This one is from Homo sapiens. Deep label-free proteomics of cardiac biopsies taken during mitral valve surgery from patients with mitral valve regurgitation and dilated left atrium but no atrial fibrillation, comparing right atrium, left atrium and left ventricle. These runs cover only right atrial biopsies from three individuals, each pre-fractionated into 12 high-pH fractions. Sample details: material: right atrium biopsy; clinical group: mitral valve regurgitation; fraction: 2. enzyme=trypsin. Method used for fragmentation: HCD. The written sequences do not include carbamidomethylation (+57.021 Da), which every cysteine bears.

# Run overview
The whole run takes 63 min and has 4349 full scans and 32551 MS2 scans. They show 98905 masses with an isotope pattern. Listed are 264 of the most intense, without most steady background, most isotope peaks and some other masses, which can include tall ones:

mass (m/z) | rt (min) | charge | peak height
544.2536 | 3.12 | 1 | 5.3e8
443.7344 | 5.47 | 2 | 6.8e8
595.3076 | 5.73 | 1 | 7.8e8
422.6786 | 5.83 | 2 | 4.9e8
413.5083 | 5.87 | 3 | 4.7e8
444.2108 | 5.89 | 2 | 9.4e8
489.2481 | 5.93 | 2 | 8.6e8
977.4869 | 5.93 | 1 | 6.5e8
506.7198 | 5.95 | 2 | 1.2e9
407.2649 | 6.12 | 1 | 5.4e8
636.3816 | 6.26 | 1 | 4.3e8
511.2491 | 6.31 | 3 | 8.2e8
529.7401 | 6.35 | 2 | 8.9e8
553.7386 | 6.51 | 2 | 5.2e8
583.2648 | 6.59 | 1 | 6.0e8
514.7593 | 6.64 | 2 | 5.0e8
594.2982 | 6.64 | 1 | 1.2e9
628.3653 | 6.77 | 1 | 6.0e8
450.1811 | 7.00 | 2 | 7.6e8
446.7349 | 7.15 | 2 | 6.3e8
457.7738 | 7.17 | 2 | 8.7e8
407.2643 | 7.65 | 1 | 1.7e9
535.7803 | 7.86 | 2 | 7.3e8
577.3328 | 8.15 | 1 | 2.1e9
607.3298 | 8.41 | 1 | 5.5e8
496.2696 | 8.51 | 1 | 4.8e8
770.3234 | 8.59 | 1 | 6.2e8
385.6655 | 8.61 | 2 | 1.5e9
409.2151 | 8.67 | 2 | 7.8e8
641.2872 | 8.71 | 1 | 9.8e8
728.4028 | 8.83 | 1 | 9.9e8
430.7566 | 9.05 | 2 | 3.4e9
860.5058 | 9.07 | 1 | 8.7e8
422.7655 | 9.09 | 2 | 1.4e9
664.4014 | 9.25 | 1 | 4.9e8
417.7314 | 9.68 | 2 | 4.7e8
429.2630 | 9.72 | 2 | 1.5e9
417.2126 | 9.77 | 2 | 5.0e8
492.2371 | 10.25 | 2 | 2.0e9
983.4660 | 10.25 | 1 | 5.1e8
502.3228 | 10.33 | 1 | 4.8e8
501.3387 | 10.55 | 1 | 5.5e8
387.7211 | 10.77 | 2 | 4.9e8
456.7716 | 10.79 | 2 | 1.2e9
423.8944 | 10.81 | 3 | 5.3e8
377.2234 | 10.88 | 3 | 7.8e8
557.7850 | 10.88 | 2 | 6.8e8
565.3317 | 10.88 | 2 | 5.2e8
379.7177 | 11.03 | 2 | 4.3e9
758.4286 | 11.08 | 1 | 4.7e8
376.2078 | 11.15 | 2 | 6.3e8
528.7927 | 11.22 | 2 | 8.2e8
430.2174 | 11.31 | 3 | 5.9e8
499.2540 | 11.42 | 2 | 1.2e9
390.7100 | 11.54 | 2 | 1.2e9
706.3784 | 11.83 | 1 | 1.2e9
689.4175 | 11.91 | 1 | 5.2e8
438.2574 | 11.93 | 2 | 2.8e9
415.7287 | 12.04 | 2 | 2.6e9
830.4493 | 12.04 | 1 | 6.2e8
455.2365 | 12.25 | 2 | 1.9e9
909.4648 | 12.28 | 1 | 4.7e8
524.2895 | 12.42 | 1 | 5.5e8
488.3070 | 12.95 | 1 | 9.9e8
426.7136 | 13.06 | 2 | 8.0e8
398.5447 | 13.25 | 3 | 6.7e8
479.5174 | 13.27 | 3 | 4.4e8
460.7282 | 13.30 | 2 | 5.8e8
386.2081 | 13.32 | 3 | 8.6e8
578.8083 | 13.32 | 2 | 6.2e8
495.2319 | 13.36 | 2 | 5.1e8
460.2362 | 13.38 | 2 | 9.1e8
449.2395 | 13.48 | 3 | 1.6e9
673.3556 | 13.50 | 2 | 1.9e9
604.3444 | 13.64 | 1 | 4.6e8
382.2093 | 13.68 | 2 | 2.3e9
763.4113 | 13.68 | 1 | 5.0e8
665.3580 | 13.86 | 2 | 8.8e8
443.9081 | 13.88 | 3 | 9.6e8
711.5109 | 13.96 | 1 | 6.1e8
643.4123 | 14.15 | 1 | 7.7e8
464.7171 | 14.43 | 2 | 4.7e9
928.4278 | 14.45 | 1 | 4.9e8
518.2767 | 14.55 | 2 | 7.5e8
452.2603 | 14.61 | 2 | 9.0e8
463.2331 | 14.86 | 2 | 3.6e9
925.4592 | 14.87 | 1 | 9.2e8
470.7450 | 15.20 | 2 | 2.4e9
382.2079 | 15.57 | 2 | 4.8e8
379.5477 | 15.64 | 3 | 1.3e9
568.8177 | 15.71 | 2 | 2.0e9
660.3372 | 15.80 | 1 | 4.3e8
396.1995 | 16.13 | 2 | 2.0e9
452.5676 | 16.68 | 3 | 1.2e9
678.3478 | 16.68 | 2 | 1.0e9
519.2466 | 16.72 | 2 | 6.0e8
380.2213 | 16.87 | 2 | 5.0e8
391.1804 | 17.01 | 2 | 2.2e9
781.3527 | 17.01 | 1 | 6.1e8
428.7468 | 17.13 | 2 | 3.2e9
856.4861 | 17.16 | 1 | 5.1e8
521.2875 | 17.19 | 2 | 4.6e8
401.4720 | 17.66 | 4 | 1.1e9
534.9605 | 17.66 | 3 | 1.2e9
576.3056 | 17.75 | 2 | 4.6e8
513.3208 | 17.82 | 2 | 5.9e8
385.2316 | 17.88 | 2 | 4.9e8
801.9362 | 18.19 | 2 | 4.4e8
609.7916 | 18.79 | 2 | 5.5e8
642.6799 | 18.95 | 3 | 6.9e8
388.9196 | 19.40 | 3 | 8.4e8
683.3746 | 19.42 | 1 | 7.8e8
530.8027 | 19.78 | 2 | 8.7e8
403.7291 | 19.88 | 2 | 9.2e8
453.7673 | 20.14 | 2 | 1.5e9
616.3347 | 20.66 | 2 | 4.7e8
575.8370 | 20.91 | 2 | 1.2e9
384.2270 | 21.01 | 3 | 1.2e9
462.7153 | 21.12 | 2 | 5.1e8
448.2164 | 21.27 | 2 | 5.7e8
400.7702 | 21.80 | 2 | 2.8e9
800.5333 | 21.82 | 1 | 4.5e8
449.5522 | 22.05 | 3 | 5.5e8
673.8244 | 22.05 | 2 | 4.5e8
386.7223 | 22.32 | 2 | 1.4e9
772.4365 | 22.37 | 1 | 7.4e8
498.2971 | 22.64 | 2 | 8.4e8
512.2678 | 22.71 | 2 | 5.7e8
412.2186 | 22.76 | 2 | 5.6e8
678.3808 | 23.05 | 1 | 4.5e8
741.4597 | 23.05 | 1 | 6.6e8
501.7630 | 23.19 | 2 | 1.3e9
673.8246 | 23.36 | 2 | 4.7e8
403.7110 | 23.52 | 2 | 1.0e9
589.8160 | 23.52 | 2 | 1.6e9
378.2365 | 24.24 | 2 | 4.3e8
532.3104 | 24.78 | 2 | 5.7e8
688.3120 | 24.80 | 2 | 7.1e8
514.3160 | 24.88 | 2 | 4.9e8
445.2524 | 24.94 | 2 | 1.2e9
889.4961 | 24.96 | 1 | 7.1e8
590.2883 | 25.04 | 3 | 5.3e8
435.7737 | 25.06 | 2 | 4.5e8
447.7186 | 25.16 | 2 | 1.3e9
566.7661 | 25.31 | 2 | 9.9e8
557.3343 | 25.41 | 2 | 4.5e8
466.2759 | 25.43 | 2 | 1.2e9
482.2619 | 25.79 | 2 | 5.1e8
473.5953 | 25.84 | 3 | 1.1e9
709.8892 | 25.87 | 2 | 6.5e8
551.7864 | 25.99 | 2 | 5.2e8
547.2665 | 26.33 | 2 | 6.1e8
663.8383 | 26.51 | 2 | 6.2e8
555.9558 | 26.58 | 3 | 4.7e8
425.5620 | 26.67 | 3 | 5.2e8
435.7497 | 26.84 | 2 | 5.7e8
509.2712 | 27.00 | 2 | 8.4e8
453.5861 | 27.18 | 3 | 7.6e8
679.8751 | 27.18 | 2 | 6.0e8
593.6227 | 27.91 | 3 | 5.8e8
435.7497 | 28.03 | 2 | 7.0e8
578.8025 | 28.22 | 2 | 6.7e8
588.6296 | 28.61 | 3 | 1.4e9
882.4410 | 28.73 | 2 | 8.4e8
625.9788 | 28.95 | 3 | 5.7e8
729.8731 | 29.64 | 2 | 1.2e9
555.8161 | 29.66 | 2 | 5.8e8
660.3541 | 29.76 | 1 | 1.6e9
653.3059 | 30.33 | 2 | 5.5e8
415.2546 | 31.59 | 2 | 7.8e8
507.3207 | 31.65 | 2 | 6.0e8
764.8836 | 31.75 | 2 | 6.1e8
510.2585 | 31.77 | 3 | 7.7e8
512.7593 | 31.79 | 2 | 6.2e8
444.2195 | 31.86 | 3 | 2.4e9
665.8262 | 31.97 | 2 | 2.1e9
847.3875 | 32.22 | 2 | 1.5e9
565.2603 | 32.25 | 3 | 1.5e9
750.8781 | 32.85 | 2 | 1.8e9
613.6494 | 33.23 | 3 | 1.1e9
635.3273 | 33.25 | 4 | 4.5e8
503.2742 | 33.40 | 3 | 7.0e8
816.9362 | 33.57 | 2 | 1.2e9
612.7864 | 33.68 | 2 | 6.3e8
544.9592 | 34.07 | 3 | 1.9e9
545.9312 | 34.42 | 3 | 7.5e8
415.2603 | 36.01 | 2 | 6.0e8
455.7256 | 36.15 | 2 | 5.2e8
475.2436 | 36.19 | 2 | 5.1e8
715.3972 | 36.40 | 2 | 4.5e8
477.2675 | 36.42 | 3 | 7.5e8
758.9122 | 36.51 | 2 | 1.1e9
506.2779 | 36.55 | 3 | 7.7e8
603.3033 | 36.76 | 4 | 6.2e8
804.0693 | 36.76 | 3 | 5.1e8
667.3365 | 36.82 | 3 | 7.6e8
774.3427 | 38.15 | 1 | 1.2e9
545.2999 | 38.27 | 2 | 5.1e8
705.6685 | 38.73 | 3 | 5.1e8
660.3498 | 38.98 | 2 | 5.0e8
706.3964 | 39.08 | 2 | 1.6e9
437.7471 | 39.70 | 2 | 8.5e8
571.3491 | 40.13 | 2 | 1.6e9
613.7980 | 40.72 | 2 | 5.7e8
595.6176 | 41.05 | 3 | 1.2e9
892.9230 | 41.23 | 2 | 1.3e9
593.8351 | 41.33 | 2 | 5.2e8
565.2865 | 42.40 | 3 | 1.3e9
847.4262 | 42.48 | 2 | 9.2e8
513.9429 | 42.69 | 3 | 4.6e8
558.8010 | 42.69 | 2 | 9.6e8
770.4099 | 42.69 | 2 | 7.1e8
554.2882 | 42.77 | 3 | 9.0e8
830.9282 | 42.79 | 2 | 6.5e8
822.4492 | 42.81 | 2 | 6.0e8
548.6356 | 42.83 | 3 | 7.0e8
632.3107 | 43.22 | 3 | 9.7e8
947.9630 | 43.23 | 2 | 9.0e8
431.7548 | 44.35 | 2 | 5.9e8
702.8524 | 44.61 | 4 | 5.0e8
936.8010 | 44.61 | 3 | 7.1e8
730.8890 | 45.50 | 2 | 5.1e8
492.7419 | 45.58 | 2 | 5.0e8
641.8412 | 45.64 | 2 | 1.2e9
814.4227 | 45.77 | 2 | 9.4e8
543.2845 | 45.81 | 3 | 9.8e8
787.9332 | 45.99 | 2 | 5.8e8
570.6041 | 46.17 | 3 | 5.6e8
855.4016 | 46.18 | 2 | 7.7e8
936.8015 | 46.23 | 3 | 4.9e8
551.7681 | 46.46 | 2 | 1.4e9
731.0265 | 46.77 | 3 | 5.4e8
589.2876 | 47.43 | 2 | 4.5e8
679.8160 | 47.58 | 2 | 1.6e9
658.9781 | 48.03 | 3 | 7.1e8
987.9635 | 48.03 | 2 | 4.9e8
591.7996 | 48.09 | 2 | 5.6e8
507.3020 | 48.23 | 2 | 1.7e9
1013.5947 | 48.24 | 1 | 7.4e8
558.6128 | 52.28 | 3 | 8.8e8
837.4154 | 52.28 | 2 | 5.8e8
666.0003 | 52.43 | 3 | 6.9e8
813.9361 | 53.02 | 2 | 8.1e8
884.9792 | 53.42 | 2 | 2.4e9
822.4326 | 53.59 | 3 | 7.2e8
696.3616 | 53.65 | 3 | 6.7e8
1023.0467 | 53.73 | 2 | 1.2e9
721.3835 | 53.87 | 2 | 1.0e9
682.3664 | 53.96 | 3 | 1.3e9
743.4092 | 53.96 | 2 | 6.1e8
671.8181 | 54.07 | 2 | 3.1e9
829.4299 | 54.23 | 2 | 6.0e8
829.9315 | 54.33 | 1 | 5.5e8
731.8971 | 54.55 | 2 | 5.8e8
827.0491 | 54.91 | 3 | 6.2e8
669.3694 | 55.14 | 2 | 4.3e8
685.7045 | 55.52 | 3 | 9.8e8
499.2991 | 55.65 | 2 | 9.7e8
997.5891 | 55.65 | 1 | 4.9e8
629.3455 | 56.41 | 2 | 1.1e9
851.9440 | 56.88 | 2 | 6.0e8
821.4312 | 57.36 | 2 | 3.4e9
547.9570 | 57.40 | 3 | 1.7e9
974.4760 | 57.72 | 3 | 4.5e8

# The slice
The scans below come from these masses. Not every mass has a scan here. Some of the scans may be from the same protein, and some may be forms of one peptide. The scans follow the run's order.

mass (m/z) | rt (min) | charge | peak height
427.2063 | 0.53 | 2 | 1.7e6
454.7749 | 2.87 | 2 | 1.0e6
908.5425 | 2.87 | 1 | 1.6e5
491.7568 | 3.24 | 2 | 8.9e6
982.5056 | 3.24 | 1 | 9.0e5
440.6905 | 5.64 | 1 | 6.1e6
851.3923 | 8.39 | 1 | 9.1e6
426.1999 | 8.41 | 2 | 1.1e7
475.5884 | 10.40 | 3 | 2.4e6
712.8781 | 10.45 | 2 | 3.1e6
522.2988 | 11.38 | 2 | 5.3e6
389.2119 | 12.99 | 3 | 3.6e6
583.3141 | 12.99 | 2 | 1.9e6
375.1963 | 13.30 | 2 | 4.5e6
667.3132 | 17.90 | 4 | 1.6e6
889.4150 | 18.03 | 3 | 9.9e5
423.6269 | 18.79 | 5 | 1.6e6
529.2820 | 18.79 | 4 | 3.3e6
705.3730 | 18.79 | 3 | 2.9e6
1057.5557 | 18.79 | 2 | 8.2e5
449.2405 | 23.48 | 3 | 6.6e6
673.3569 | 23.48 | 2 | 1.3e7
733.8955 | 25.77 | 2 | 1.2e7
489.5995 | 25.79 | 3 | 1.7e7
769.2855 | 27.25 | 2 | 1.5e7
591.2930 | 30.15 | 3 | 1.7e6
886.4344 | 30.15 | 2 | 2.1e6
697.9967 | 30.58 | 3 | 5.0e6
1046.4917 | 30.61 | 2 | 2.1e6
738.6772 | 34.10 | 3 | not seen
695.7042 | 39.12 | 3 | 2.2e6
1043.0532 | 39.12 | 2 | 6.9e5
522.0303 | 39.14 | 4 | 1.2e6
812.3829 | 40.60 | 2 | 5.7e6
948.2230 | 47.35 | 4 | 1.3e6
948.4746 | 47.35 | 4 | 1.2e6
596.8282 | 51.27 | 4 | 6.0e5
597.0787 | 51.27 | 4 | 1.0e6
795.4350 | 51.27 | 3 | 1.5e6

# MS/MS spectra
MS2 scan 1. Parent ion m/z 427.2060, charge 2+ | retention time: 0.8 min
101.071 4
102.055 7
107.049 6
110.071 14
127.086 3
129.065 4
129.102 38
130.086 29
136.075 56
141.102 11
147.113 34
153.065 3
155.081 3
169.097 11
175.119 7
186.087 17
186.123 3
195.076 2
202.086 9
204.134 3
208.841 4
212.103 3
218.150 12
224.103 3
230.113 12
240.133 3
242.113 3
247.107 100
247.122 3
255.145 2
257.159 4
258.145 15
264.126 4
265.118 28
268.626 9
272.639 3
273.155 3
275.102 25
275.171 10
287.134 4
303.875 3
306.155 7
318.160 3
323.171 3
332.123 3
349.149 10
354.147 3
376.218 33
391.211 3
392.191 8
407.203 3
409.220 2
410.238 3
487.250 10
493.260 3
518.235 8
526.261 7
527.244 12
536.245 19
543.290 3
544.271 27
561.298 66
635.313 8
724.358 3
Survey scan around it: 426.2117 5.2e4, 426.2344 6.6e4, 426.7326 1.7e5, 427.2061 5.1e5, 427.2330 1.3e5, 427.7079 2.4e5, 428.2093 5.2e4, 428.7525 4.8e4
Interpreted peaks: immonium Q = 101.071, a1 = 102.055, y1-18 = 129.102, y1-17 = 130.086, immonium Y = 136.075, y1 = 147.113, internal-GQ = 186.087, internal-QT-18 = 212.103, internal-QT = 230.113, y2-18 = 257.159, y2-17 = 258.145, a2 = 265.118, y5-17(2+) = 272.639, b2-18 = 275.102, y2 = 275.171, internal-GQT = 287.134, b3-18 = 332.123, internal-YGQ = 349.149, y3 = 376.218, y4-17 = 487.250, y5-18 = 543.290, y5-17 = 544.271, y5 = 561.298, y6 = 724.358
Best match: EYGQTQK [probable, 90%]
Source protein: 2-oxoisovalerate dehydrogenase subunit beta, mitochondrial (BCKDHB, P21953)

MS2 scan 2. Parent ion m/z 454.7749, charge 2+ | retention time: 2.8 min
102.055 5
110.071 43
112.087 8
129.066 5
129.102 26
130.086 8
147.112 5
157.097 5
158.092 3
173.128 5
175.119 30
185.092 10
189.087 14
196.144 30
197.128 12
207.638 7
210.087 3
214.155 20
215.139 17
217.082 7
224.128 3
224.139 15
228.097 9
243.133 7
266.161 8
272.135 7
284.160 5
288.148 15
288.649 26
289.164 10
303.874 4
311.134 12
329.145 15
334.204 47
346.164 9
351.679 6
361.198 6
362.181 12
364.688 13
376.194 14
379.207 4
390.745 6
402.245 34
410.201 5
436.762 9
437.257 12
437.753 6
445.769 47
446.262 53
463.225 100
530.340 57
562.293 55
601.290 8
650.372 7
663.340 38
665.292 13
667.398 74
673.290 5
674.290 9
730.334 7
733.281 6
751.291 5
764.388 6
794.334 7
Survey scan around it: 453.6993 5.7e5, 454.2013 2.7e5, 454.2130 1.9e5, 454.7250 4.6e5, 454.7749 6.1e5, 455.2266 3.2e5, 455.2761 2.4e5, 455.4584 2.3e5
Interpreted peaks: immonium H = 110.071, immonium R-17 = 112.087, y1-17 = 158.092, y1 = 175.119, a2 = 214.155, b2-18 = 224.139, internal-HK = 266.161, y2-17 = 272.135, y2 = 289.164, y5(2+) = 334.204, b3-18 = 361.198, b3-17 = 362.181, b3 = 379.207, y6(2+) = 390.745, y3 = 402.245, p-18(2+) = 445.769, p-17(2+) = 446.262, y4 = 530.340, y5-17 = 650.372, y5 = 667.398
Best match: QIHKLNR [probable, 95%]
Source protein: Sorbin and SH3 domain-containing protein 1 (SORBS1, Q9BX66) (or a close relative)
Apparently also in the isolation window: GSTTVSSGGR (2+), giving y4 = 376.194, y5 = 463.225, y6 = 562.293, y7 = 663.340, y8 = 764.388

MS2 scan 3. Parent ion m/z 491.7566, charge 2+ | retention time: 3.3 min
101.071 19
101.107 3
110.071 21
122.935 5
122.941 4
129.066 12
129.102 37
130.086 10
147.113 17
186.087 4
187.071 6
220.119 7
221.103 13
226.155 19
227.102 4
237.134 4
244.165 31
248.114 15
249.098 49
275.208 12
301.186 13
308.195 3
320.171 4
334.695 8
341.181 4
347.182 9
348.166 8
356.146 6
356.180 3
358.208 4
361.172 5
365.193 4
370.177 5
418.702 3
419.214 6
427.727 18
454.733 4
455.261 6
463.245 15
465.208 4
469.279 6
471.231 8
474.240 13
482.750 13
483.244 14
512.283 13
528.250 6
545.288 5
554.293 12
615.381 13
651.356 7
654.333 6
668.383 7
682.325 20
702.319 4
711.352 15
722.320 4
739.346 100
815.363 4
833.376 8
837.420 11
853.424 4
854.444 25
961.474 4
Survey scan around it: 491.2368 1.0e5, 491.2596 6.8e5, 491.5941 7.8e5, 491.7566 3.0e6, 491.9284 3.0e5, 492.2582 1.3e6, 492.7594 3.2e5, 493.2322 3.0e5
Interpreted peaks: a2 = 101.071, immonium K = 101.107, b2 = 129.066, y1-18 = 129.102, y1-17 = 130.086, y1 = 147.113, b3 = 186.087, internal-GE = 187.071, y2-18 = 226.155, y2 = 244.165, y3 = 301.186, y7(2+) = 334.695, y4-17 = 341.181, y4 = 358.208, b9-18(2+) = 361.172, b9(2+) = 370.177, b10(2+) = 418.702, y9-17(2+) = 419.214, y9(2+) = 427.727, y10-17(2+) = 454.733, y5 = 455.261, y10(2+) = 463.245, b5 = 471.231, p-18(2+) = 482.750, p-17(2+) = 483.244, y6 = 512.283, b6 = 528.250, y7-17 = 651.356, a8 = 654.333, y7 = 668.383, b8 = 682.325, a9 = 711.352, b9-17 = 722.320, b9 = 739.346, y9-17 = 837.420, y9 = 854.444
Best match: GAGERGPGGPK [secure, 99%]
Source protein: Sorbin and SH3 domain-containing protein 1 (SORBS1, Q9BX66)

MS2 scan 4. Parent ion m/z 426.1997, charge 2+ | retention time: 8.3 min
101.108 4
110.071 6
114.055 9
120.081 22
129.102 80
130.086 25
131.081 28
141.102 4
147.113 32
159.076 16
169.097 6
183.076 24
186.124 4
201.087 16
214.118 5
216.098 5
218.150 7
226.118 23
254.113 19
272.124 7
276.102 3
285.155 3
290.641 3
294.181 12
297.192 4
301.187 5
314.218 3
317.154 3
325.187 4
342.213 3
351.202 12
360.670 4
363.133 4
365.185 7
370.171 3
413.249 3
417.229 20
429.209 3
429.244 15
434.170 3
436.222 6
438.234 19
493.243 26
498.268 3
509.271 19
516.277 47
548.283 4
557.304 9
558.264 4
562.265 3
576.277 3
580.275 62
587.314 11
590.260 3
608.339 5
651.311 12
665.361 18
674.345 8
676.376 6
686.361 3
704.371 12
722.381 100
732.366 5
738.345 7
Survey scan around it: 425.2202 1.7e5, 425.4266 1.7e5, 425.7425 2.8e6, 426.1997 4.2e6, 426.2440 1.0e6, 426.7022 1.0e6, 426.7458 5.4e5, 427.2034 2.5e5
Interpreted peaks: immonium K = 101.108, b1 = 114.055, y1-18 = 129.102, y1-17 = 130.086, y1 = 147.113, b2-18 = 183.076, b2 = 201.087, internal-ASG = 216.098, y2 = 218.150, b3-18 = 254.113, b3 = 272.124, internal-GAM[Oxidation] = 276.102, y6(2+) = 290.641, y3-64 = 301.187, y7-18(2+) = 317.154, y8-18(2+) = 360.670, internal-SGAM[Oxidation] = 363.133, y3 = 365.185, y5-64 = 429.244, y4 = 436.222, y5 = 493.243, y6-64 = 516.277, y6-18 = 562.265, y6 = 580.275, y7-64 = 587.314, y7 = 651.311, y8-64 = 674.345, y8 = 738.345
Best match: [Acetyl]-ASASGAM[Oxidation]AK [secure, 99%]
Source protein: Vesicle-associated membrane protein-associated protein A (VAPA, Q9P0L0)

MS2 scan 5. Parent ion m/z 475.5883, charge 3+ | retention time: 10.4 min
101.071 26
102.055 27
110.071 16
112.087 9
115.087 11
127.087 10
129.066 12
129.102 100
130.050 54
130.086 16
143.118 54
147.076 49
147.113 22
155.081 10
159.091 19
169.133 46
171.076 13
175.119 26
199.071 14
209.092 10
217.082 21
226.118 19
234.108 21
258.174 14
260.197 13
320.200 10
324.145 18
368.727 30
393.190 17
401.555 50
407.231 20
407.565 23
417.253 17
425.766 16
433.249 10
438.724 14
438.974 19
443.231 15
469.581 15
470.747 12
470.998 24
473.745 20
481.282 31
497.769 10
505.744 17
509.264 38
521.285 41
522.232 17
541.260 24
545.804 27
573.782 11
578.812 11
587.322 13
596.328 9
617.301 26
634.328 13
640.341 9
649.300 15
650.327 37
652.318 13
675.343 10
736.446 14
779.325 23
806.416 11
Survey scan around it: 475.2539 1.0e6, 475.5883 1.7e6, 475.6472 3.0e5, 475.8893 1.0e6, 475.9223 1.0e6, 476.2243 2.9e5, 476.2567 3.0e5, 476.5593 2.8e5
Interpreted peaks: immonium Q = 101.071, immonium E = 102.055, immonium R-17 = 112.087, y1-18 = 129.066, y1-17 = 130.050, y1 = 147.076, y2-17 = 217.082, y2 = 234.108, b6(2+) = 320.200, b7(2+) = 368.727, b8(2+) = 417.253, p-18(3+) = 469.581, b9(2+) = 481.282, b10(2+) = 545.804, b11-18(2+) = 587.322, b11(2+) = 596.328, b7 = 736.446
Best match: SKLRGPPPQETSQ [secure, 99%]
Source protein: Isoform 3 of Myosin-11 (MYH11, P35749-3)

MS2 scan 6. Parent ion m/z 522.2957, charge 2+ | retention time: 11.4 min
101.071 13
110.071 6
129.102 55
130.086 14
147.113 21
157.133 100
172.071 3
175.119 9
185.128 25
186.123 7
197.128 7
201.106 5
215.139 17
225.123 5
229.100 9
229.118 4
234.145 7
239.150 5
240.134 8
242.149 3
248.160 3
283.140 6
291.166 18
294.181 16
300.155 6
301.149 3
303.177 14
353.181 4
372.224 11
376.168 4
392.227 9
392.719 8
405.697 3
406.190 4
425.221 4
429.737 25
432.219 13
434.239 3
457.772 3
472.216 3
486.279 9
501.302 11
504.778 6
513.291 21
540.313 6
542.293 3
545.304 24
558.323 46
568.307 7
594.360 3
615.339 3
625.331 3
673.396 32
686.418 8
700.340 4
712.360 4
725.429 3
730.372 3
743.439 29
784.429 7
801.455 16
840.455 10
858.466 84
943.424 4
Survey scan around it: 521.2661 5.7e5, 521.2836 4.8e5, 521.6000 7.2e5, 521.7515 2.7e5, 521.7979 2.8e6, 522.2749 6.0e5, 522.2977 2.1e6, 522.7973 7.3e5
Interpreted peaks: immonium Q = 101.071, y1 = 175.119, a2 = 215.139, b2-18 = 225.123, y2 = 303.177, b3-18 = 353.181, y6-18(2+) = 392.227, y6-17(2+) = 392.719, y3 = 432.219, y7(2+) = 457.772, p-18(2+) = 513.291, y4 = 545.304, b5-18 = 594.360, y5 = 673.396, y6-17 = 784.429, y6 = 801.455
Best match: ELQKLEQR [secure, 99%]
Source protein: Serine/threonine-protein kinase TAO3 (TAOK3, Q9H2K8)

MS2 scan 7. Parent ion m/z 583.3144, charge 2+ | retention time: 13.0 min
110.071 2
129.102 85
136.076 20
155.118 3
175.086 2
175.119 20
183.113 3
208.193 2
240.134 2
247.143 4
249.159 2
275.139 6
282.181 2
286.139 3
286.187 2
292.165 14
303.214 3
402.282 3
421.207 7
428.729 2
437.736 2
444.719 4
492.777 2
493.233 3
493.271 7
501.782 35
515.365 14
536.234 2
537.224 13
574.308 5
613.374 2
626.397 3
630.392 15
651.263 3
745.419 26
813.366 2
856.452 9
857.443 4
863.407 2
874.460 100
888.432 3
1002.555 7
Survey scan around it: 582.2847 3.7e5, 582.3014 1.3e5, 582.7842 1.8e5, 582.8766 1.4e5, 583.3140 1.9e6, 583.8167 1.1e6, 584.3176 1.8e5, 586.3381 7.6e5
Interpreted peaks: immonium Y = 136.076, y1 = 175.119, b2-17 = 275.139, y2-17 = 286.187, b2 = 292.165, y2 = 303.214, y3 = 402.282, b3 = 421.207, y7-18(2+) = 428.729, y7(2+) = 437.736, y8-18(2+) = 492.777, y8-17(2+) = 493.271, y8(2+) = 501.782, y4 = 515.365, b4 = 536.234, p-18(2+) = 574.308, y5 = 630.392, b5 = 651.263, y6 = 745.419, y7-18 = 856.452, b7 = 863.407, y7 = 874.460, y8 = 1002.555
Best match: YKEDDLVKR [secure, 99%]
Source protein: Mechanosensitive cation channel TMEM63B (TMEM63B, Q5T3F8)

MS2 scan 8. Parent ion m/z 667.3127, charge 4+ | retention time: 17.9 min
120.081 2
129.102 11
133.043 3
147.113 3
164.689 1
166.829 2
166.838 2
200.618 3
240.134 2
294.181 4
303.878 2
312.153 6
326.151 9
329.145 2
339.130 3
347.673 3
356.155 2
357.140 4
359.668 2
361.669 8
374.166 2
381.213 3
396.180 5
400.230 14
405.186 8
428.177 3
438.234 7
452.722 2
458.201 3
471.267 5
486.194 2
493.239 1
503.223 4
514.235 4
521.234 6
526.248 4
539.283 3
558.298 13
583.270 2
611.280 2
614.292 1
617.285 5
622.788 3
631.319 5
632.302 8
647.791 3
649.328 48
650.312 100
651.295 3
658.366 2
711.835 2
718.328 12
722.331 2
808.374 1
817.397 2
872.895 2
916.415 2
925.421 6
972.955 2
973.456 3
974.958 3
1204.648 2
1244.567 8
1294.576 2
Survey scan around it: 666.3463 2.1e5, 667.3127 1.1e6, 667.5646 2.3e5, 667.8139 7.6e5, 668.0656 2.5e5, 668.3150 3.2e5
Interpreted peaks: immonium C(cam) = 133.043, y4(2+) = 200.618, internal-APA = 240.134, b6(2+) = 326.151, y7(2+) = 359.668, b7(2+) = 361.669, b8-18(2+) = 396.180, y4 = 400.230, b8(2+) = 405.186, internal-PGTGD = 428.177, b9-18(2+) = 452.722, y9-17(2+) = 458.201, y5 = 471.267, b5 = 514.235, b10(2+) = 526.248, y6 = 558.298, b11(2+) = 583.270, b18(3+) = 617.285, y13(2+) = 622.788, b12(2+) = 647.791, b19(3+) = 650.312, b6 = 651.295, b13(2+) = 711.835, y7 = 718.328, b7 = 722.331, y16(2+) = 808.374, y8 = 817.397, y17(2+) = 872.895, b18-18(2+) = 916.415, b18(2+) = 925.421, y19(2+) = 972.955, y19(2+) iso1 = 973.456, b19(2+) = 974.958, y13 = 1244.567, b12 = 1294.576
Best match: NARGDHASLENEKPGTGDVCSAPAGR [secure, 99%]
Source protein: Raftlin (RFTN1, Q14699)

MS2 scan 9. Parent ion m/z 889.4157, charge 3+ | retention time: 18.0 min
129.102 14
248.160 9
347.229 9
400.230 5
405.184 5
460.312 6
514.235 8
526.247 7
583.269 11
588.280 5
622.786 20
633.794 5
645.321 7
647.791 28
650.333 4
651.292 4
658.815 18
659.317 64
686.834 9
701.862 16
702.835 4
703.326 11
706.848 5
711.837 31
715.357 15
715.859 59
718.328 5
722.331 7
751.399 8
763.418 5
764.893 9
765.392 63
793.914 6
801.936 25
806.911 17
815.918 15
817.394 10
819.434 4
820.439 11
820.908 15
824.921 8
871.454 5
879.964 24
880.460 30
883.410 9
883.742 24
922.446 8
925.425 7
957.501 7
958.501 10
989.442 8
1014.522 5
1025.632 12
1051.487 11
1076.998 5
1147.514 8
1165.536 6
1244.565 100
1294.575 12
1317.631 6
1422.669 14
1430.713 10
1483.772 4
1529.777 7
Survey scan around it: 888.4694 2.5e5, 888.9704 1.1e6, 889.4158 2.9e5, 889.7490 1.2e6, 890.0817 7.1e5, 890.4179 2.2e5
Same neutral mass as scan 8, in a different charge state and at about the same time. The peaks in common include scan 8's b12(2+), b13(2+), b18(2+), y4, y7, y8, y13 and y13(2+).
Interpreted peaks: y4 = 400.230, b8(2+) = 405.184, b5 = 514.235, b10(2+) = 526.247, b11(2+) = 583.269, y13(2+) = 622.786, b12(2+) = 647.791, b6 = 651.292, y14(2+) = 686.834, b13-18(2+) = 702.835, b13-17(2+) = 703.326, b13(2+) = 711.837, y7 = 718.328, b7 = 722.331, y8 = 817.394, p-18(3+) = 883.410, p-17(3+) = 883.742, b9 = 922.446, b18(2+) = 925.425, y10 = 989.442, b10 = 1051.487, y21(2+) = 1076.998, y12 = 1147.514, b11 = 1165.536, y13 = 1244.565, b12 = 1294.575, b13 = 1422.669
Best match: NARGDHASLENEKPGTGDVCSAPAGR [secure, 99%]
Source protein: Raftlin (RFTN1, Q14699)
Apparently also in the isolation window: HRVQELGHGCAALVTK (2+), giving y2 = 248.160, y3 = 347.229, y4 = 460.312, b5 = 650.333, b6 = 763.418, y8 = 819.434, b7 = 820.439, b8 = 957.501, b9 = 1014.522

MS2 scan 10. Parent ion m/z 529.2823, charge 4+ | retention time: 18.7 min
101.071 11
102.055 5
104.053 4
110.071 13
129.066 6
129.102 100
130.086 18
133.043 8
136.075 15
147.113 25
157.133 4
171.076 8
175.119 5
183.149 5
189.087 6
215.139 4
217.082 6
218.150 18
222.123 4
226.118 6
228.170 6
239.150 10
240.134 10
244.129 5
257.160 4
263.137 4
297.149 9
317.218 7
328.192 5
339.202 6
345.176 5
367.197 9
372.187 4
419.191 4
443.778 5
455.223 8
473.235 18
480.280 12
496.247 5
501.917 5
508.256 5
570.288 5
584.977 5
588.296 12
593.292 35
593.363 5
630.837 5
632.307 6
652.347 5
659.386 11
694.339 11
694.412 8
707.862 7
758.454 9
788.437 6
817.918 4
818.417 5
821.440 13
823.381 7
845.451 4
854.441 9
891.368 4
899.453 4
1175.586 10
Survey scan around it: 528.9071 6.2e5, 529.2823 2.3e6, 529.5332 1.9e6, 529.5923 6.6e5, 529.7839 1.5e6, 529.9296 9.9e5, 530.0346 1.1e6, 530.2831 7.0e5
Interpreted peaks: immonium Q = 101.071, immonium H = 110.071, y1-18 = 129.102, y1-17 = 130.086, immonium C(cam) = 133.043, immonium Y = 136.075, y1 = 147.113, a2 = 189.087, internal-TI = 215.139, b2 = 217.082, y2 = 218.150, internal-QP = 226.118, internal-DK = 244.129, internal-KQ = 257.160, internal-YV = 263.137, y3 = 317.218, internal-QPL = 339.202, b3 = 345.176, internal-DKQ = 372.187, b4-18 = 455.223, b4 = 473.235, y4 = 480.280, b5 = 570.288, y10(2+) = 588.296, y5 = 593.363, b11(2+) = 630.837, y11(2+) = 652.347, y6 = 694.412, y12-17(2+) = 707.862, b14(2+) = 817.918, b14(2+) iso1 = 818.417, y14(2+) = 821.440, y7 = 854.441, b15(2+) = 899.453, y10 = 1175.586
Best match: TDKQPLQKPSHCTIYVAK [secure, 99%]
Source protein: Leucine--tRNA ligase, cytoplasmic (LARS1, Q9P2J5)

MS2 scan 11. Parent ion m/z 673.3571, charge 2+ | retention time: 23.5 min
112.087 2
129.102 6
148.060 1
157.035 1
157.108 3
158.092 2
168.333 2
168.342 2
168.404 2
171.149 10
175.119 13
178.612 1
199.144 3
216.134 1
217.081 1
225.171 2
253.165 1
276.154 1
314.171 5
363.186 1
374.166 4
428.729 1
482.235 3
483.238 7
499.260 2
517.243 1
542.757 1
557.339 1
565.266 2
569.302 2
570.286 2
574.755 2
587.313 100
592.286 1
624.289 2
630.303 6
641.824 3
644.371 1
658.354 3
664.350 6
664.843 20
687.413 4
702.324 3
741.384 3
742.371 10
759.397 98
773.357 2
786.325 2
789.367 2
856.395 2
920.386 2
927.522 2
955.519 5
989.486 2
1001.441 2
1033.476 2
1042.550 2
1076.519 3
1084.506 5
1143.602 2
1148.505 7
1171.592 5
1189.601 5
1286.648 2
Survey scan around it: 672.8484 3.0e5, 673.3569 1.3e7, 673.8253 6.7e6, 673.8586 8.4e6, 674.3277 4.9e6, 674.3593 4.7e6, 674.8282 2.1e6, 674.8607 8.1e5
Interpreted peaks: immonium R-17 = 112.087, y1-18 = 157.108, y1-17 = 158.092, y1 = 175.119, internal-SE = 217.081, b2-17 = 253.165, y3-17 = 374.166, b8(2+) = 428.729, b5 = 557.339, y5-18 = 569.302, y5-17 = 570.286, y5 = 587.313, b6 = 644.371, p-18(2+) = 664.350, p-17(2+) = 664.843, b7-18 = 741.384, b7-17 = 742.371, b7 = 759.397, y7 = 789.367, a9 = 927.522, b9 = 955.519, y9 = 989.486, b10 = 1042.550, y10 = 1076.519, a11 = 1143.602, b11 = 1171.592, y11 = 1189.601
Best match: RLSSLSDPVSER [secure, 99%]
Source protein: Sorbin and SH3 domain-containing protein 1 (SORBS1, Q9BX66)
Apparently also in the isolation window: VVDLM[Oxidation]AHMASKE (2+), giving y1 = 148.060, b2 = 199.144, y2 = 276.154, b3 = 314.171, y3 = 363.186, y5 = 565.266, y6 = 702.324, y7 = 773.357, y9 = 1033.476, y10 = 1148.505

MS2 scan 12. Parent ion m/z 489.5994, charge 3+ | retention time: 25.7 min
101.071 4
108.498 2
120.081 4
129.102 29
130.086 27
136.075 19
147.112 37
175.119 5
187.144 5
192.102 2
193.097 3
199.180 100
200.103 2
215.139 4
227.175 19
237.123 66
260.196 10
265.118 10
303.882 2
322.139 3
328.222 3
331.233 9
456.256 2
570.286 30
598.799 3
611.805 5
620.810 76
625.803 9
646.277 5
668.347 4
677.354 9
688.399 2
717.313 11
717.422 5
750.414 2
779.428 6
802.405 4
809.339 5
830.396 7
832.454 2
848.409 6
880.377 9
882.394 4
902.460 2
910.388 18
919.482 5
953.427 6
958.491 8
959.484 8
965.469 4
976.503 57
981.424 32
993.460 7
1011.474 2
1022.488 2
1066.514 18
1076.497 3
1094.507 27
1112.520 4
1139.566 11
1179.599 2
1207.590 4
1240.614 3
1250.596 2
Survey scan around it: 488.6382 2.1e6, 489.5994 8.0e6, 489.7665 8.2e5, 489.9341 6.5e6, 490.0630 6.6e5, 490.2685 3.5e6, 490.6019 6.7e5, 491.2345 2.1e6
Interpreted peaks: y1-18 = 129.102, y1-17 = 130.086, immonium Y = 136.075, y1 = 147.112, internal-IT-28 = 187.144, a2 = 199.180, internal-IT = 215.139, b2 = 227.175, internal-TY-28 = 237.123, y2 = 260.196, internal-TY = 265.118, internal-TYG = 322.139, b3 = 328.222, y3 = 331.233, y10(2+) = 570.286, y11-18(2+) = 611.805, y11(2+) = 620.810, y12-18(2+) = 668.347, y12(2+) = 677.354, y6 = 717.422, y7 = 832.454, y8-17 = 902.460, y8 = 919.482, y9-18 = 958.491, y9-17 = 959.484, y9 = 976.503, y10 = 1139.566, a11 = 1179.599, b11 = 1207.590, y11 = 1240.614
Best match: LITYGSDRTEALK [secure, 99%]
Source protein: Propionyl-CoA carboxylase alpha chain, mitochondrial (PCCA, P05165)

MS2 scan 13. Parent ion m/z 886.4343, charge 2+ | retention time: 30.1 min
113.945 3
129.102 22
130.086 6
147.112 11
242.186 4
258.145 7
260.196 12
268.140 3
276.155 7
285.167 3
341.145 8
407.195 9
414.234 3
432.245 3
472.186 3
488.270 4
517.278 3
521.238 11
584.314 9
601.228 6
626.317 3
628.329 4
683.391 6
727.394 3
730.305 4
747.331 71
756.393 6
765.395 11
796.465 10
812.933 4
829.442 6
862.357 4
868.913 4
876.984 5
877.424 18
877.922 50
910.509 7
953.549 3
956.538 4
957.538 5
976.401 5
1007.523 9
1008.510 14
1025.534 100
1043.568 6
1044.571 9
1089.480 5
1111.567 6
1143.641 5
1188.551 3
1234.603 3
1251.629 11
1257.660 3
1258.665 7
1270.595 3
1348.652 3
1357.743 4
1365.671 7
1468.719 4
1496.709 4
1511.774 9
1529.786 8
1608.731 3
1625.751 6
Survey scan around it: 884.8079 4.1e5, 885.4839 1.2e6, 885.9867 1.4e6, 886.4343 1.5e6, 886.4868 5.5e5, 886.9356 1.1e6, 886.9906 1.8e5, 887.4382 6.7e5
Interpreted peaks: y1-18 = 129.102, y1-17 = 130.086, y1 = 147.112, y2-18 = 258.145, b2-17 = 268.140, y2 = 276.155, b2 = 285.167, internal-PEN = 341.145, y3 = 407.195, internal-PENM = 472.186, y4 = 521.238, b5 = 584.314, internal-PENME = 601.228, b11(2+) = 626.317, y6-17 = 730.305, y6 = 747.331, b7 = 796.465, y7 = 862.357, p-18(2+) = 877.424, p-17(2+) = 877.922, b8 = 910.509, y8 = 976.401, b9-18 = 1007.523, b9-17 = 1008.510, b9 = 1025.534, y9 = 1089.480, y10 = 1188.551, b11-17 = 1234.603, b11 = 1251.629, b12-17 = 1348.652, b12 = 1365.671, a13 = 1468.719, b13 = 1496.709, b14-17 = 1608.731, b14 = 1625.751
Best match: QRVAEVLNDPENMEK [secure, 99%]
Source protein: Kinesin light chain 1 (KLC1, Q07866)

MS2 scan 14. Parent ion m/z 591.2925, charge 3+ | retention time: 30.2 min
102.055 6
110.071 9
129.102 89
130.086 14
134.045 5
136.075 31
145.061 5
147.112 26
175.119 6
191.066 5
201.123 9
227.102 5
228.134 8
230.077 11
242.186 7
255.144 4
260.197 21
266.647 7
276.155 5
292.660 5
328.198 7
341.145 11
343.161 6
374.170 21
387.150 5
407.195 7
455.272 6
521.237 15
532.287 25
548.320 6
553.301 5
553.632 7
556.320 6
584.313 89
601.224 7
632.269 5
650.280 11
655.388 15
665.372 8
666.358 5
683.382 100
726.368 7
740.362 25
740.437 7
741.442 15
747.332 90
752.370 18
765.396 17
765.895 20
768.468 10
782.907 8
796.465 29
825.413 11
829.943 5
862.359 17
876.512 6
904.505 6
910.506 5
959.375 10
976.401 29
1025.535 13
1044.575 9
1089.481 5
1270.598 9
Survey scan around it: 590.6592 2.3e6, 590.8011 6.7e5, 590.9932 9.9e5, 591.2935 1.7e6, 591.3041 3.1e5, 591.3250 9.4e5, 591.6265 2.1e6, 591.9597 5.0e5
The same neutral mass as scan 13, at another charge and at about the same time. Recurring here: scan 13's y1, y2, y3, y4, y6, y7, y8 and y9.
Interpreted peaks: immonium E = 102.055, y1-18 = 129.102, y1-17 = 130.086, y1 = 147.112, internal-PE = 227.102, internal-LN = 228.134, internal-ND = 230.077, y2 = 276.155, b5(2+) = 292.660, internal-PEN = 341.145, internal-LND = 343.161, y6(2+) = 374.170, y3 = 407.195, b4 = 455.272, y4 = 521.237, a5 = 556.320, b5 = 584.313, internal-PENME = 601.224, y5-18 = 632.269, y5 = 650.280, a6 = 655.388, b6-18 = 665.372, b6-17 = 666.358, b6 = 683.382, y6 = 747.332, a7 = 768.468, b7 = 796.465, y7 = 862.359, b8 = 910.506, y8-17 = 959.375, y8 = 976.401, b9 = 1025.535, y9 = 1089.481
Best match: QRVAEVLNDPENMEK [secure, 99%]
Source protein: Kinesin light chain 1 (KLC1, Q07866)

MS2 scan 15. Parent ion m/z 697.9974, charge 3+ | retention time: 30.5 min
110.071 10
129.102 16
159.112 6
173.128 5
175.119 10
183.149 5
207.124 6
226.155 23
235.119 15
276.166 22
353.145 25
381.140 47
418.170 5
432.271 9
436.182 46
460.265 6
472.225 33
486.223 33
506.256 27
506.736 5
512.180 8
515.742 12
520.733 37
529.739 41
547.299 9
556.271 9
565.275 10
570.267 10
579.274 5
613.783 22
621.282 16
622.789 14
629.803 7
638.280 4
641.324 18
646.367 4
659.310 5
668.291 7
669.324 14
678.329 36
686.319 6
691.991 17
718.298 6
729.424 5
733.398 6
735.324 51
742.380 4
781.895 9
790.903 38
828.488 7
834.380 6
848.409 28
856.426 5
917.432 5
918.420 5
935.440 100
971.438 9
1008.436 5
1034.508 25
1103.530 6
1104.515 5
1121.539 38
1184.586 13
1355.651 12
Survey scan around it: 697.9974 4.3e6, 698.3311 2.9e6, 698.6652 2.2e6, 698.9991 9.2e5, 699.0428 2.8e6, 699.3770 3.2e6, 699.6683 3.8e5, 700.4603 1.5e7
Interpreted peaks: immonium H = 110.071, y1 = 175.119, internal-PH-28 = 207.124, internal-PK = 226.155, internal-PH = 235.119, y2 = 276.166, a4 = 353.145, b4 = 381.140, internal-PKPH = 460.265, b9(2+) = 486.223, y4 = 506.256, b5 = 512.180, b10-18(2+) = 520.733, b10(2+) = 529.739, internal-PKPHS = 547.299, b11-18(2+) = 570.267, b11(2+) = 579.274, b12-18(2+) = 613.783, y5 = 621.282, b12(2+) = 622.789, y11(2+) = 629.803, internal-PKPHSV = 646.367, y12-18(2+) = 669.324, y12(2+) = 678.329, p-18(3+) = 691.991, y6-17 = 718.298, y6 = 735.324, y13(2+) = 742.380, y14-18(2+) = 781.895, y14(2+) = 790.903, b8 = 834.380, y7 = 848.409, y15(2+) = 856.426, y8-18 = 917.432, y8-17 = 918.420, y8 = 935.440, b9 = 971.438, y9 = 1034.508, y10-18 = 1103.530, y10-17 = 1104.515, y10 = 1121.539, y12 = 1355.651
Best match: [Gln->pyro-Glu]-QDGPMPKPHSVSLNDTETR [secure, 99%]
Source protein: Vesicle-associated membrane protein-associated protein A (VAPA, Q9P0L0)

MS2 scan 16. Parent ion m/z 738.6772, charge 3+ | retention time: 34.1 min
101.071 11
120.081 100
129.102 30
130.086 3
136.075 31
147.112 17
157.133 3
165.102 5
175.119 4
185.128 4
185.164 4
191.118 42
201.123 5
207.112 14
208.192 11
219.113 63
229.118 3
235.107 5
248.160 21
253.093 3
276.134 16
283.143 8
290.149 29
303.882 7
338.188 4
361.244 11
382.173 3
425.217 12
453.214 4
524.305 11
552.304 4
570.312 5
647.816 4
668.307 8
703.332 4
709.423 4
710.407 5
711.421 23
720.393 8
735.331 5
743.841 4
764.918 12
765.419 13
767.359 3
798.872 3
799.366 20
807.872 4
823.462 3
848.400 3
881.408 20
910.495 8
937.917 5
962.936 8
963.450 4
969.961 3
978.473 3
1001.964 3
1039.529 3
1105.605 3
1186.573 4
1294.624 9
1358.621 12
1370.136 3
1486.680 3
Interpreted peaks: immonium Q = 101.071, immonium F = 120.081, y1-18 = 129.102, y1-17 = 130.086, immonium Y = 136.075, y1 = 147.112, a2 = 191.118, internal-AY-28 = 207.112, b2 = 219.113, internal-AY = 235.107, y2 = 248.160, internal-FQ = 276.134, b3 = 290.149, y3 = 361.244, internal-AYF = 382.173, a4 = 425.217, b4 = 453.214, y4 = 524.305, y6 = 709.423, y13-17(2+) = 735.331, y13(2+) = 743.841, y14-18(2+) = 798.872, y14-17(2+) = 799.366, y14(2+) = 807.872, y7 = 823.462, y15(2+) = 881.408, y8 = 910.495, y16(2+) = 962.936, y9 = 1039.529, y10 = 1186.573, y12-64 = 1294.624, y12 = 1358.621, y13 = 1486.680
Best match: FAAYFQQGDM[Oxidation]ESNGKYITK [secure, 99%]
Source protein: Glucose-6-phosphate isomerase (GPI, P06744)

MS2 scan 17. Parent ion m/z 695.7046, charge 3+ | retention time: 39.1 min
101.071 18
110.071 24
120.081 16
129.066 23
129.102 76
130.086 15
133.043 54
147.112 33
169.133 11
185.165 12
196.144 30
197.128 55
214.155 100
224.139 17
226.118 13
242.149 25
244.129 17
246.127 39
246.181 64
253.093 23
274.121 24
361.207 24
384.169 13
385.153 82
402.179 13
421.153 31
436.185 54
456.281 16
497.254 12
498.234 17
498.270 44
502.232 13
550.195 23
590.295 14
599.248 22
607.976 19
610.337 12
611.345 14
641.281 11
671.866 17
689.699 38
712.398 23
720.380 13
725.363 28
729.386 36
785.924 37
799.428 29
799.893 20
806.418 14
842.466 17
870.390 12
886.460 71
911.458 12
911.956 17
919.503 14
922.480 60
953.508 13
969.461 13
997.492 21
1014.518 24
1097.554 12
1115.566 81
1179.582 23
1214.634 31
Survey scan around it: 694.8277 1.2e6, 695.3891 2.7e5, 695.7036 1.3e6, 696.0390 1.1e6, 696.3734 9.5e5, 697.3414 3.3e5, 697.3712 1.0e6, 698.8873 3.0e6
Interpreted peaks: a1 = 101.071, immonium H = 110.071, y1-18 = 129.102, y1-17 = 130.086, immonium C(cam) = 133.043, y1 = 147.112, a2 = 214.155, b2-18 = 224.139, b2 = 242.149, internal-DK = 244.129, internal-IC-28 = 246.127, y2 = 246.181, internal-HD = 253.093, internal-IC = 274.121, y3 = 361.207, b3-18 = 384.169, b3-17 = 385.153, b3 = 402.179, internal-LDKV = 456.281, b4-18 = 497.254, b4-17 = 498.234, y4 = 498.270, internal-CILD = 502.232, b5-18 = 610.337, y5 = 611.345, y12(2+) = 671.866, p-18(3+) = 689.699, y6 = 712.398, y13-18(2+) = 720.380, b6-18 = 725.363, y13(2+) = 729.386, y14(2+) = 785.924, y7 = 799.428, y15(2+) = 842.466, y8 = 886.460, b16-18(2+) = 911.458, b16-17(2+) = 911.956, y16(2+) = 922.480, b8-17 = 953.508, y9-17 = 997.492, y9 = 1014.518, y10-18 = 1097.554, y10 = 1115.566, y11 = 1214.634
Best match: QICILDKVTQSSTIHDVK [secure, 99%]
Source protein: Trans-2,3-enoyl-CoA reductase-like (TECRL, Q5HYJ1)

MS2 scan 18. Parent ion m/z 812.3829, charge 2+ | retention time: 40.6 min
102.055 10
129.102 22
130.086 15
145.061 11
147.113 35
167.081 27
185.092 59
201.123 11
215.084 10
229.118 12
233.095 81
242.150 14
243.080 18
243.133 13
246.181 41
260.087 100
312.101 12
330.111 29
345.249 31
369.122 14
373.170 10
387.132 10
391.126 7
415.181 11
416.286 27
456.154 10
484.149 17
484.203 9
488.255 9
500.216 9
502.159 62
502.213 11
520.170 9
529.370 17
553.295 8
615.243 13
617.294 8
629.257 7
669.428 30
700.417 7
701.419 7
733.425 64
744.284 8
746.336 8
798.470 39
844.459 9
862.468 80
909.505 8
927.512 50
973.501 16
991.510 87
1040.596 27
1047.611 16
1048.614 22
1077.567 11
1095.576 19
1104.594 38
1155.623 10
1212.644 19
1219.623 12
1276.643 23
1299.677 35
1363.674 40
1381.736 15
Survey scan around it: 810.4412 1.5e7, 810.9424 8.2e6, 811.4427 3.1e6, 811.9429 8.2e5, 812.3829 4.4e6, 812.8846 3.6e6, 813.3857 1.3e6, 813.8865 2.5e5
Interpreted peaks: a1 = 102.055, y1-18 = 129.102, y1-17 = 130.086, internal-SG = 145.061, y1 = 147.113, internal-DL-28 = 201.123, internal-DL = 229.118, a2 = 233.095, b2-18 = 243.080, internal-LE = 243.133, y2 = 246.181, internal-SGD = 260.087, b3-18 = 330.111, y3 = 345.249, internal-SGDL = 373.170, b4-18 = 387.132, internal-MSGD = 391.126, internal-GDLE = 415.181, y4 = 416.286, b5-18 = 502.159, b5 = 520.170, y5 = 529.370, b6-18 = 615.243, y7-64 = 669.428, y7 = 733.425, b7-18 = 744.284, y8-64 = 798.470, y8-18 = 844.459, y8 = 862.468, y9-64 = 927.512, y9-18 = 973.501, y9 = 991.510, y10-64 = 1040.596, y10 = 1104.594, y11-64 = 1155.623, y12-64 = 1212.644, y11 = 1219.623, y12 = 1276.643, y13-64 = 1299.677, y13 = 1363.674
Best match: EMSGDLEEGM[Oxidation]LAVVK [secure, 99%]
Source protein: Annexin A11 (ANXA11, P50995)

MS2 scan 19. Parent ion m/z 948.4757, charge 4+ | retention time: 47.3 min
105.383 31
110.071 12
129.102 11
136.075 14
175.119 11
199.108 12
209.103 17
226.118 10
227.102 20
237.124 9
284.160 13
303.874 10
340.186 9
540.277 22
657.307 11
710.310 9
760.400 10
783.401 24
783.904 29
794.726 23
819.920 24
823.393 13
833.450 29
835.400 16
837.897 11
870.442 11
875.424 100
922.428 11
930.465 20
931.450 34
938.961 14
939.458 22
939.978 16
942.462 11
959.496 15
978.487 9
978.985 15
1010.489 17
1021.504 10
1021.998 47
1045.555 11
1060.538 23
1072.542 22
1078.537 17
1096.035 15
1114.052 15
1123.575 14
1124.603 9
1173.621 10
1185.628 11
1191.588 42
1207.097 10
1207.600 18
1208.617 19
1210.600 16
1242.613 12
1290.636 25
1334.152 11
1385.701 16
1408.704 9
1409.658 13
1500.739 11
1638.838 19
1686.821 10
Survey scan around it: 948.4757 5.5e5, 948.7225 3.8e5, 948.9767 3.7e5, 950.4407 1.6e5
Interpreted peaks: immonium H = 110.071, immonium Y = 136.075, y1 = 175.119, internal-PEI = 340.186, b6 = 540.277, y21(3+) = 794.726, y14(2+) = 819.920, b9-17 = 835.400, y15(2+) = 870.442, b10-17 = 922.428, y35(4+) = 930.465, b10 = 939.458, y17(2+) = 978.487, y17(2+) iso1 = 978.985, b11 = 1010.489, y18(2+) = 1021.998, y9 = 1045.555, y19(2+) = 1078.537, b12 = 1123.575, y21(2+) = 1191.588, y10 = 1208.617, b13 = 1210.600, y23(2+) = 1290.636, y24(2+) = 1334.152, b15 = 1408.704, y14 = 1638.838
Best match: APSANVPQSSAISPTPEISSETPGYIYSSNFHAVKR isolated at M+1 [probable, 90%]
Source protein: Sorbin and SH3 domain-containing protein 1 (SORBS1, Q9BX66)

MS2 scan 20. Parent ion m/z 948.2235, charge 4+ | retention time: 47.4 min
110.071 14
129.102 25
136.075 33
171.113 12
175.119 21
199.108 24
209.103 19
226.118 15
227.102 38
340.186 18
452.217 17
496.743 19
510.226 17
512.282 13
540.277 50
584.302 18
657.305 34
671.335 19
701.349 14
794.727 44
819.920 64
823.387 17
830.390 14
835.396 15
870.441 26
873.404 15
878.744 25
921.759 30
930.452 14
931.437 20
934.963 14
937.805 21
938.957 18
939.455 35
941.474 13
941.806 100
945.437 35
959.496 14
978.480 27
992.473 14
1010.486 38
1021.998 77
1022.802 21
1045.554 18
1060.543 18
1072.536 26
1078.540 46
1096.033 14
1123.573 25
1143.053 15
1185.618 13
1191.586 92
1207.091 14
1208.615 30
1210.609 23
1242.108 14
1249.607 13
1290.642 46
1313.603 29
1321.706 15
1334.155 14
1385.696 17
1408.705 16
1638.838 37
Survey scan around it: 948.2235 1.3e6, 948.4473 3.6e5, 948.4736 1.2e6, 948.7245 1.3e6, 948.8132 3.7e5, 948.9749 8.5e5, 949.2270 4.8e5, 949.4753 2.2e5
Interpreted peaks: immonium H = 110.071, immonium Y = 136.075, internal-AV = 171.113, y1 = 175.119, internal-PT = 199.108, internal-HA = 209.103, internal-PQ = 226.118, internal-PE = 227.102, internal-PEI = 340.186, a6 = 512.282, b6 = 540.277, internal-PQSSAI = 584.302, y21(3+) = 794.727, y14(2+) = 819.920, b9-17 = 835.396, y15(2+) = 870.441, y16(2+) = 934.963, b10 = 939.455, y17(2+) = 978.480, b11-18 = 992.473, b11 = 1010.486, y18(2+) = 1021.998, y9 = 1045.554, y19(2+) = 1078.540, b12 = 1123.573, y20(2+) = 1143.053, y21(2+) = 1191.586, y10 = 1208.615, b13 = 1210.609, y22(2+) = 1242.108, y23(2+) = 1290.642, y11 = 1321.706, y24(2+) = 1334.155, b15 = 1408.705, y14 = 1638.838
Best match: APSANVPQSSAISPTPEISSETPGYIYSSNFHAVKR [secure, 98%]
Source protein: Sorbin and SH3 domain-containing protein 1 (SORBS1, Q9BX66)

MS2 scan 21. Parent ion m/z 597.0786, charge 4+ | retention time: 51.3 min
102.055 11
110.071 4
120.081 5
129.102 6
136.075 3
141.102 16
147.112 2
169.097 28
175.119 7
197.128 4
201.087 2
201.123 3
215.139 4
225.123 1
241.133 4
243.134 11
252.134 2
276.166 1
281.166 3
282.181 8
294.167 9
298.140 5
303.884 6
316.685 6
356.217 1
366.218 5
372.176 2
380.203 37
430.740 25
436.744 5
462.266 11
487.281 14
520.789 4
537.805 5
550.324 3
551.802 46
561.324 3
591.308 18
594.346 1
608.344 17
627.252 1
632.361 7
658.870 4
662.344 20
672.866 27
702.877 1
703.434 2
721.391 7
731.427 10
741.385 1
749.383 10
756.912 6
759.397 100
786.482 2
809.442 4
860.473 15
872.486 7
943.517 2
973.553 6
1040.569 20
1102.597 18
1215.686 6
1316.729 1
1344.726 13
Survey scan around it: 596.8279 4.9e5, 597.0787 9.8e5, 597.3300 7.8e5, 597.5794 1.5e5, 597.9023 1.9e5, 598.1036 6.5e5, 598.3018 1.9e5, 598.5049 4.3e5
Interpreted peaks: immonium E = 102.055, immonium H = 110.071, internal-PA-28 = 141.102, internal-PA = 169.097, y1 = 175.119, internal-AE = 201.087, internal-VT = 201.123, internal-EL-28 = 215.139, internal-EL-18 = 225.123, internal-EL = 243.134, y2 = 276.166, b5(2+) = 281.166, internal-PAL = 282.181, b2 = 294.167, internal-EPA = 298.140, b6(2+) = 316.685, internal-LEL = 356.217, b7(2+) = 366.218, internal-ELE = 372.176, y7(2+) = 380.203, b8(2+) = 430.740, y8(2+) = 436.744, y4 = 462.266, b9(2+) = 487.281, y10(2+) = 520.789, b10(2+) = 551.802, b5 = 561.324, y5 = 591.308, b11(2+) = 608.344, b6 = 632.361, y6 = 662.344, b12(2+) = 672.866, a7 = 703.434, b13(2+) = 721.391, b7 = 731.427, y7-18 = 741.385, b14(2+) = 756.912, y7 = 759.397, b8 = 860.473, y8 = 872.486, y9 = 943.517, b9 = 973.553, y10 = 1040.569, b10 = 1102.597, b11 = 1215.686, a12 = 1316.729, b12 = 1344.726
Best match: RHPGLAVELELEPALPAESVTR isolated at M+1 [secure, 99%]
Source protein: F-box/LRR-repeat protein 8 (FBXL8, Q96CD0)

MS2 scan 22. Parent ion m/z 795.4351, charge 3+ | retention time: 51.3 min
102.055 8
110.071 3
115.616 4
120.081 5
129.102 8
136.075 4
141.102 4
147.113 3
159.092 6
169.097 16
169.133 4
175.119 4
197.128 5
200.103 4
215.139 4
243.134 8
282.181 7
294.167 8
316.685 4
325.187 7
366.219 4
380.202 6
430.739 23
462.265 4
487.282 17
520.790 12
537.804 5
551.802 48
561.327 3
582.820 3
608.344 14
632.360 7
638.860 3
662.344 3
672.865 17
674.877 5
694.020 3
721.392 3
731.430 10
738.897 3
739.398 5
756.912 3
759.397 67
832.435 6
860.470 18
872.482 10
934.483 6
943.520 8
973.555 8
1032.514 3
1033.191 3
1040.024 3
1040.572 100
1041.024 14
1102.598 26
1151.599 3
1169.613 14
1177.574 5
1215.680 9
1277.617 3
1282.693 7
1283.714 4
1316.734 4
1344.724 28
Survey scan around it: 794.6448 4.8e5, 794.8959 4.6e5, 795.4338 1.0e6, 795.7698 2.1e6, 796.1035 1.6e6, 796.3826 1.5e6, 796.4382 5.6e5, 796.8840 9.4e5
Interpreted peaks: immonium E = 102.055, immonium H = 110.071, internal-PA-28 = 141.102, internal-PA = 169.097, y1 = 175.119, internal-EL-28 = 215.139, internal-EL = 243.134, internal-PAL = 282.181, b2 = 294.167, b6(2+) = 316.685, b7(2+) = 366.219, y7(2+) = 380.202, b8(2+) = 430.739, y4 = 462.265, b9(2+) = 487.282, y10(2+) = 520.790, b10(2+) = 551.802, b5 = 561.327, b11(2+) = 608.344, b6 = 632.360, y6 = 662.344, b12(2+) = 672.865, b13(2+) = 721.392, b7 = 731.430, b14(2+) = 756.912, y7 = 759.397, b8 = 860.470, y8 = 872.482, y9 = 943.520, b9 = 973.555, y10 = 1040.572, b10 = 1102.598, y11-18 = 1151.599, y11 = 1169.613, b11 = 1215.680, y12 = 1282.693, a12 = 1316.734, b12 = 1344.724
Best match: RHPGLAVELELEPALPAESVTR [secure, 99%]
Source protein: F-box/LRR-repeat protein 8 (FBXL8, Q96CD0)

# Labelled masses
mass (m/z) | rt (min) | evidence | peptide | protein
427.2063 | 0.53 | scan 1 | EYGQTQK | BCKDHB
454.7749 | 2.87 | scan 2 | QIHKLNR | SORBS1 (or a close relative)
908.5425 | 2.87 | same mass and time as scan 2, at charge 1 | QIHKLNR | SORBS1 (or a close relative)
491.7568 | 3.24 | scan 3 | GAGERGPGGPK | SORBS1
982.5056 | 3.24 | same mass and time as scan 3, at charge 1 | GAGERGPGGPK | SORBS1
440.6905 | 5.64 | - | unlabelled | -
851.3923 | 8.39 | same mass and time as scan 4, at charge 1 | [Acetyl]-ASASGAM[Oxidation]AK | VAPA
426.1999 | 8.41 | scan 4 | [Acetyl]-ASASGAM[Oxidation]AK | VAPA
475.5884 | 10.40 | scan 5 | SKLRGPPPQETSQ | MYH11
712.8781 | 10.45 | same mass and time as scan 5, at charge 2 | SKLRGPPPQETSQ | MYH11
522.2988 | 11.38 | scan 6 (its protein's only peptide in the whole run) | ELQKLEQR | TAOK3 (rests on one peptide)
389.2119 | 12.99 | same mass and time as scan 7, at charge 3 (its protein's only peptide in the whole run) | YKEDDLVKR | TMEM63B (rests on one peptide)
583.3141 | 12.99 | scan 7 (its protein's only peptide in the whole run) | YKEDDLVKR | TMEM63B (rests on one peptide)
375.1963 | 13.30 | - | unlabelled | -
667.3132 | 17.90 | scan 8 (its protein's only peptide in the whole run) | NARGDHASLENEKPGTGDVCSAPAGR | RFTN1 (rests on one peptide)
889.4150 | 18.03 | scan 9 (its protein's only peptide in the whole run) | NARGDHASLENEKPGTGDVCSAPAGR | RFTN1 (rests on one peptide)
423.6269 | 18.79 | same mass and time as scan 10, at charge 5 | TDKQPLQKPSHCTIYVAK | LARS1
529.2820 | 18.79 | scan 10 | TDKQPLQKPSHCTIYVAK | LARS1
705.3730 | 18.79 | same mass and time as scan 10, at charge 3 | TDKQPLQKPSHCTIYVAK | LARS1
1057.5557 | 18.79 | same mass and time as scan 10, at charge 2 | TDKQPLQKPSHCTIYVAK | LARS1
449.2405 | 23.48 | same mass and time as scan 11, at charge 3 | RLSSLSDPVSER | SORBS1
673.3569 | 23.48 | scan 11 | RLSSLSDPVSER | SORBS1
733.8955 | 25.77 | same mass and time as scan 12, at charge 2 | LITYGSDRTEALK | PCCA
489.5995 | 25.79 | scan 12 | LITYGSDRTEALK | PCCA
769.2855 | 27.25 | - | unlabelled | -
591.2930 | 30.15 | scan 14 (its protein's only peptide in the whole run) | QRVAEVLNDPENMEK | KLC1 (rests on one peptide)
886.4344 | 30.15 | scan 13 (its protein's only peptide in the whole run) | QRVAEVLNDPENMEK | KLC1 (rests on one peptide)
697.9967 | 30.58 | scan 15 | [Gln->pyro-Glu]-QDGPMPKPHSVSLNDTETR | VAPA
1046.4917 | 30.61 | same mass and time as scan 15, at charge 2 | [Gln->pyro-Glu]-QDGPMPKPHSVSLNDTETR | VAPA
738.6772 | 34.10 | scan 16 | FAAYFQQGDM[Oxidation]ESNGKYITK | GPI
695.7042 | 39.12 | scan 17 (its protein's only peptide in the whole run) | QICILDKVTQSSTIHDVK | TECRL (rests on one peptide)
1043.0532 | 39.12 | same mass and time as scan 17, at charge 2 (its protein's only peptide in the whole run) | QICILDKVTQSSTIHDVK | TECRL (rests on one peptide)
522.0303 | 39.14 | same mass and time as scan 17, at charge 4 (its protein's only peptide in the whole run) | QICILDKVTQSSTIHDVK | TECRL (rests on one peptide)
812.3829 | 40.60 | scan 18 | EMSGDLEEGM[Oxidation]LAVVK | ANXA11
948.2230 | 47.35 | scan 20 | APSANVPQSSAISPTPEISSETPGYIYSSNFHAVKR | SORBS1
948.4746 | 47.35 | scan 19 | APSANVPQSSAISPTPEISSETPGYIYSSNFHAVKR isolated at M+1 | SORBS1
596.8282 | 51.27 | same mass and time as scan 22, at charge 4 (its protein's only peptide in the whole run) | RHPGLAVELELEPALPAESVTR | FBXL8 (rests on one peptide)
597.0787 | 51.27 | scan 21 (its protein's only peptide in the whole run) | RHPGLAVELELEPALPAESVTR isolated at M+1 | FBXL8 (rests on one peptide)
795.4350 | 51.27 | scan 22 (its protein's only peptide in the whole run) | RHPGLAVELELEPALPAESVTR | FBXL8 (rests on one peptide)

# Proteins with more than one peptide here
- Scans 2, 3, 11, 19 and 20: 4 peptides of Sorbin and SH3 domain-containing protein 1 (SORBS1, Q9BX66). These scans cover residues 323-334, 401-407, 628-663 and 1134-1144 of its 1292 residues. 1 of the peptides could also come from a close relative.
- Scans 4 and 15: 2 peptides of Vesicle-associated membrane protein-associated protein A (VAPA, Q9P0L0). These scans cover residues 2-10 and 155-173 of its 249 residues.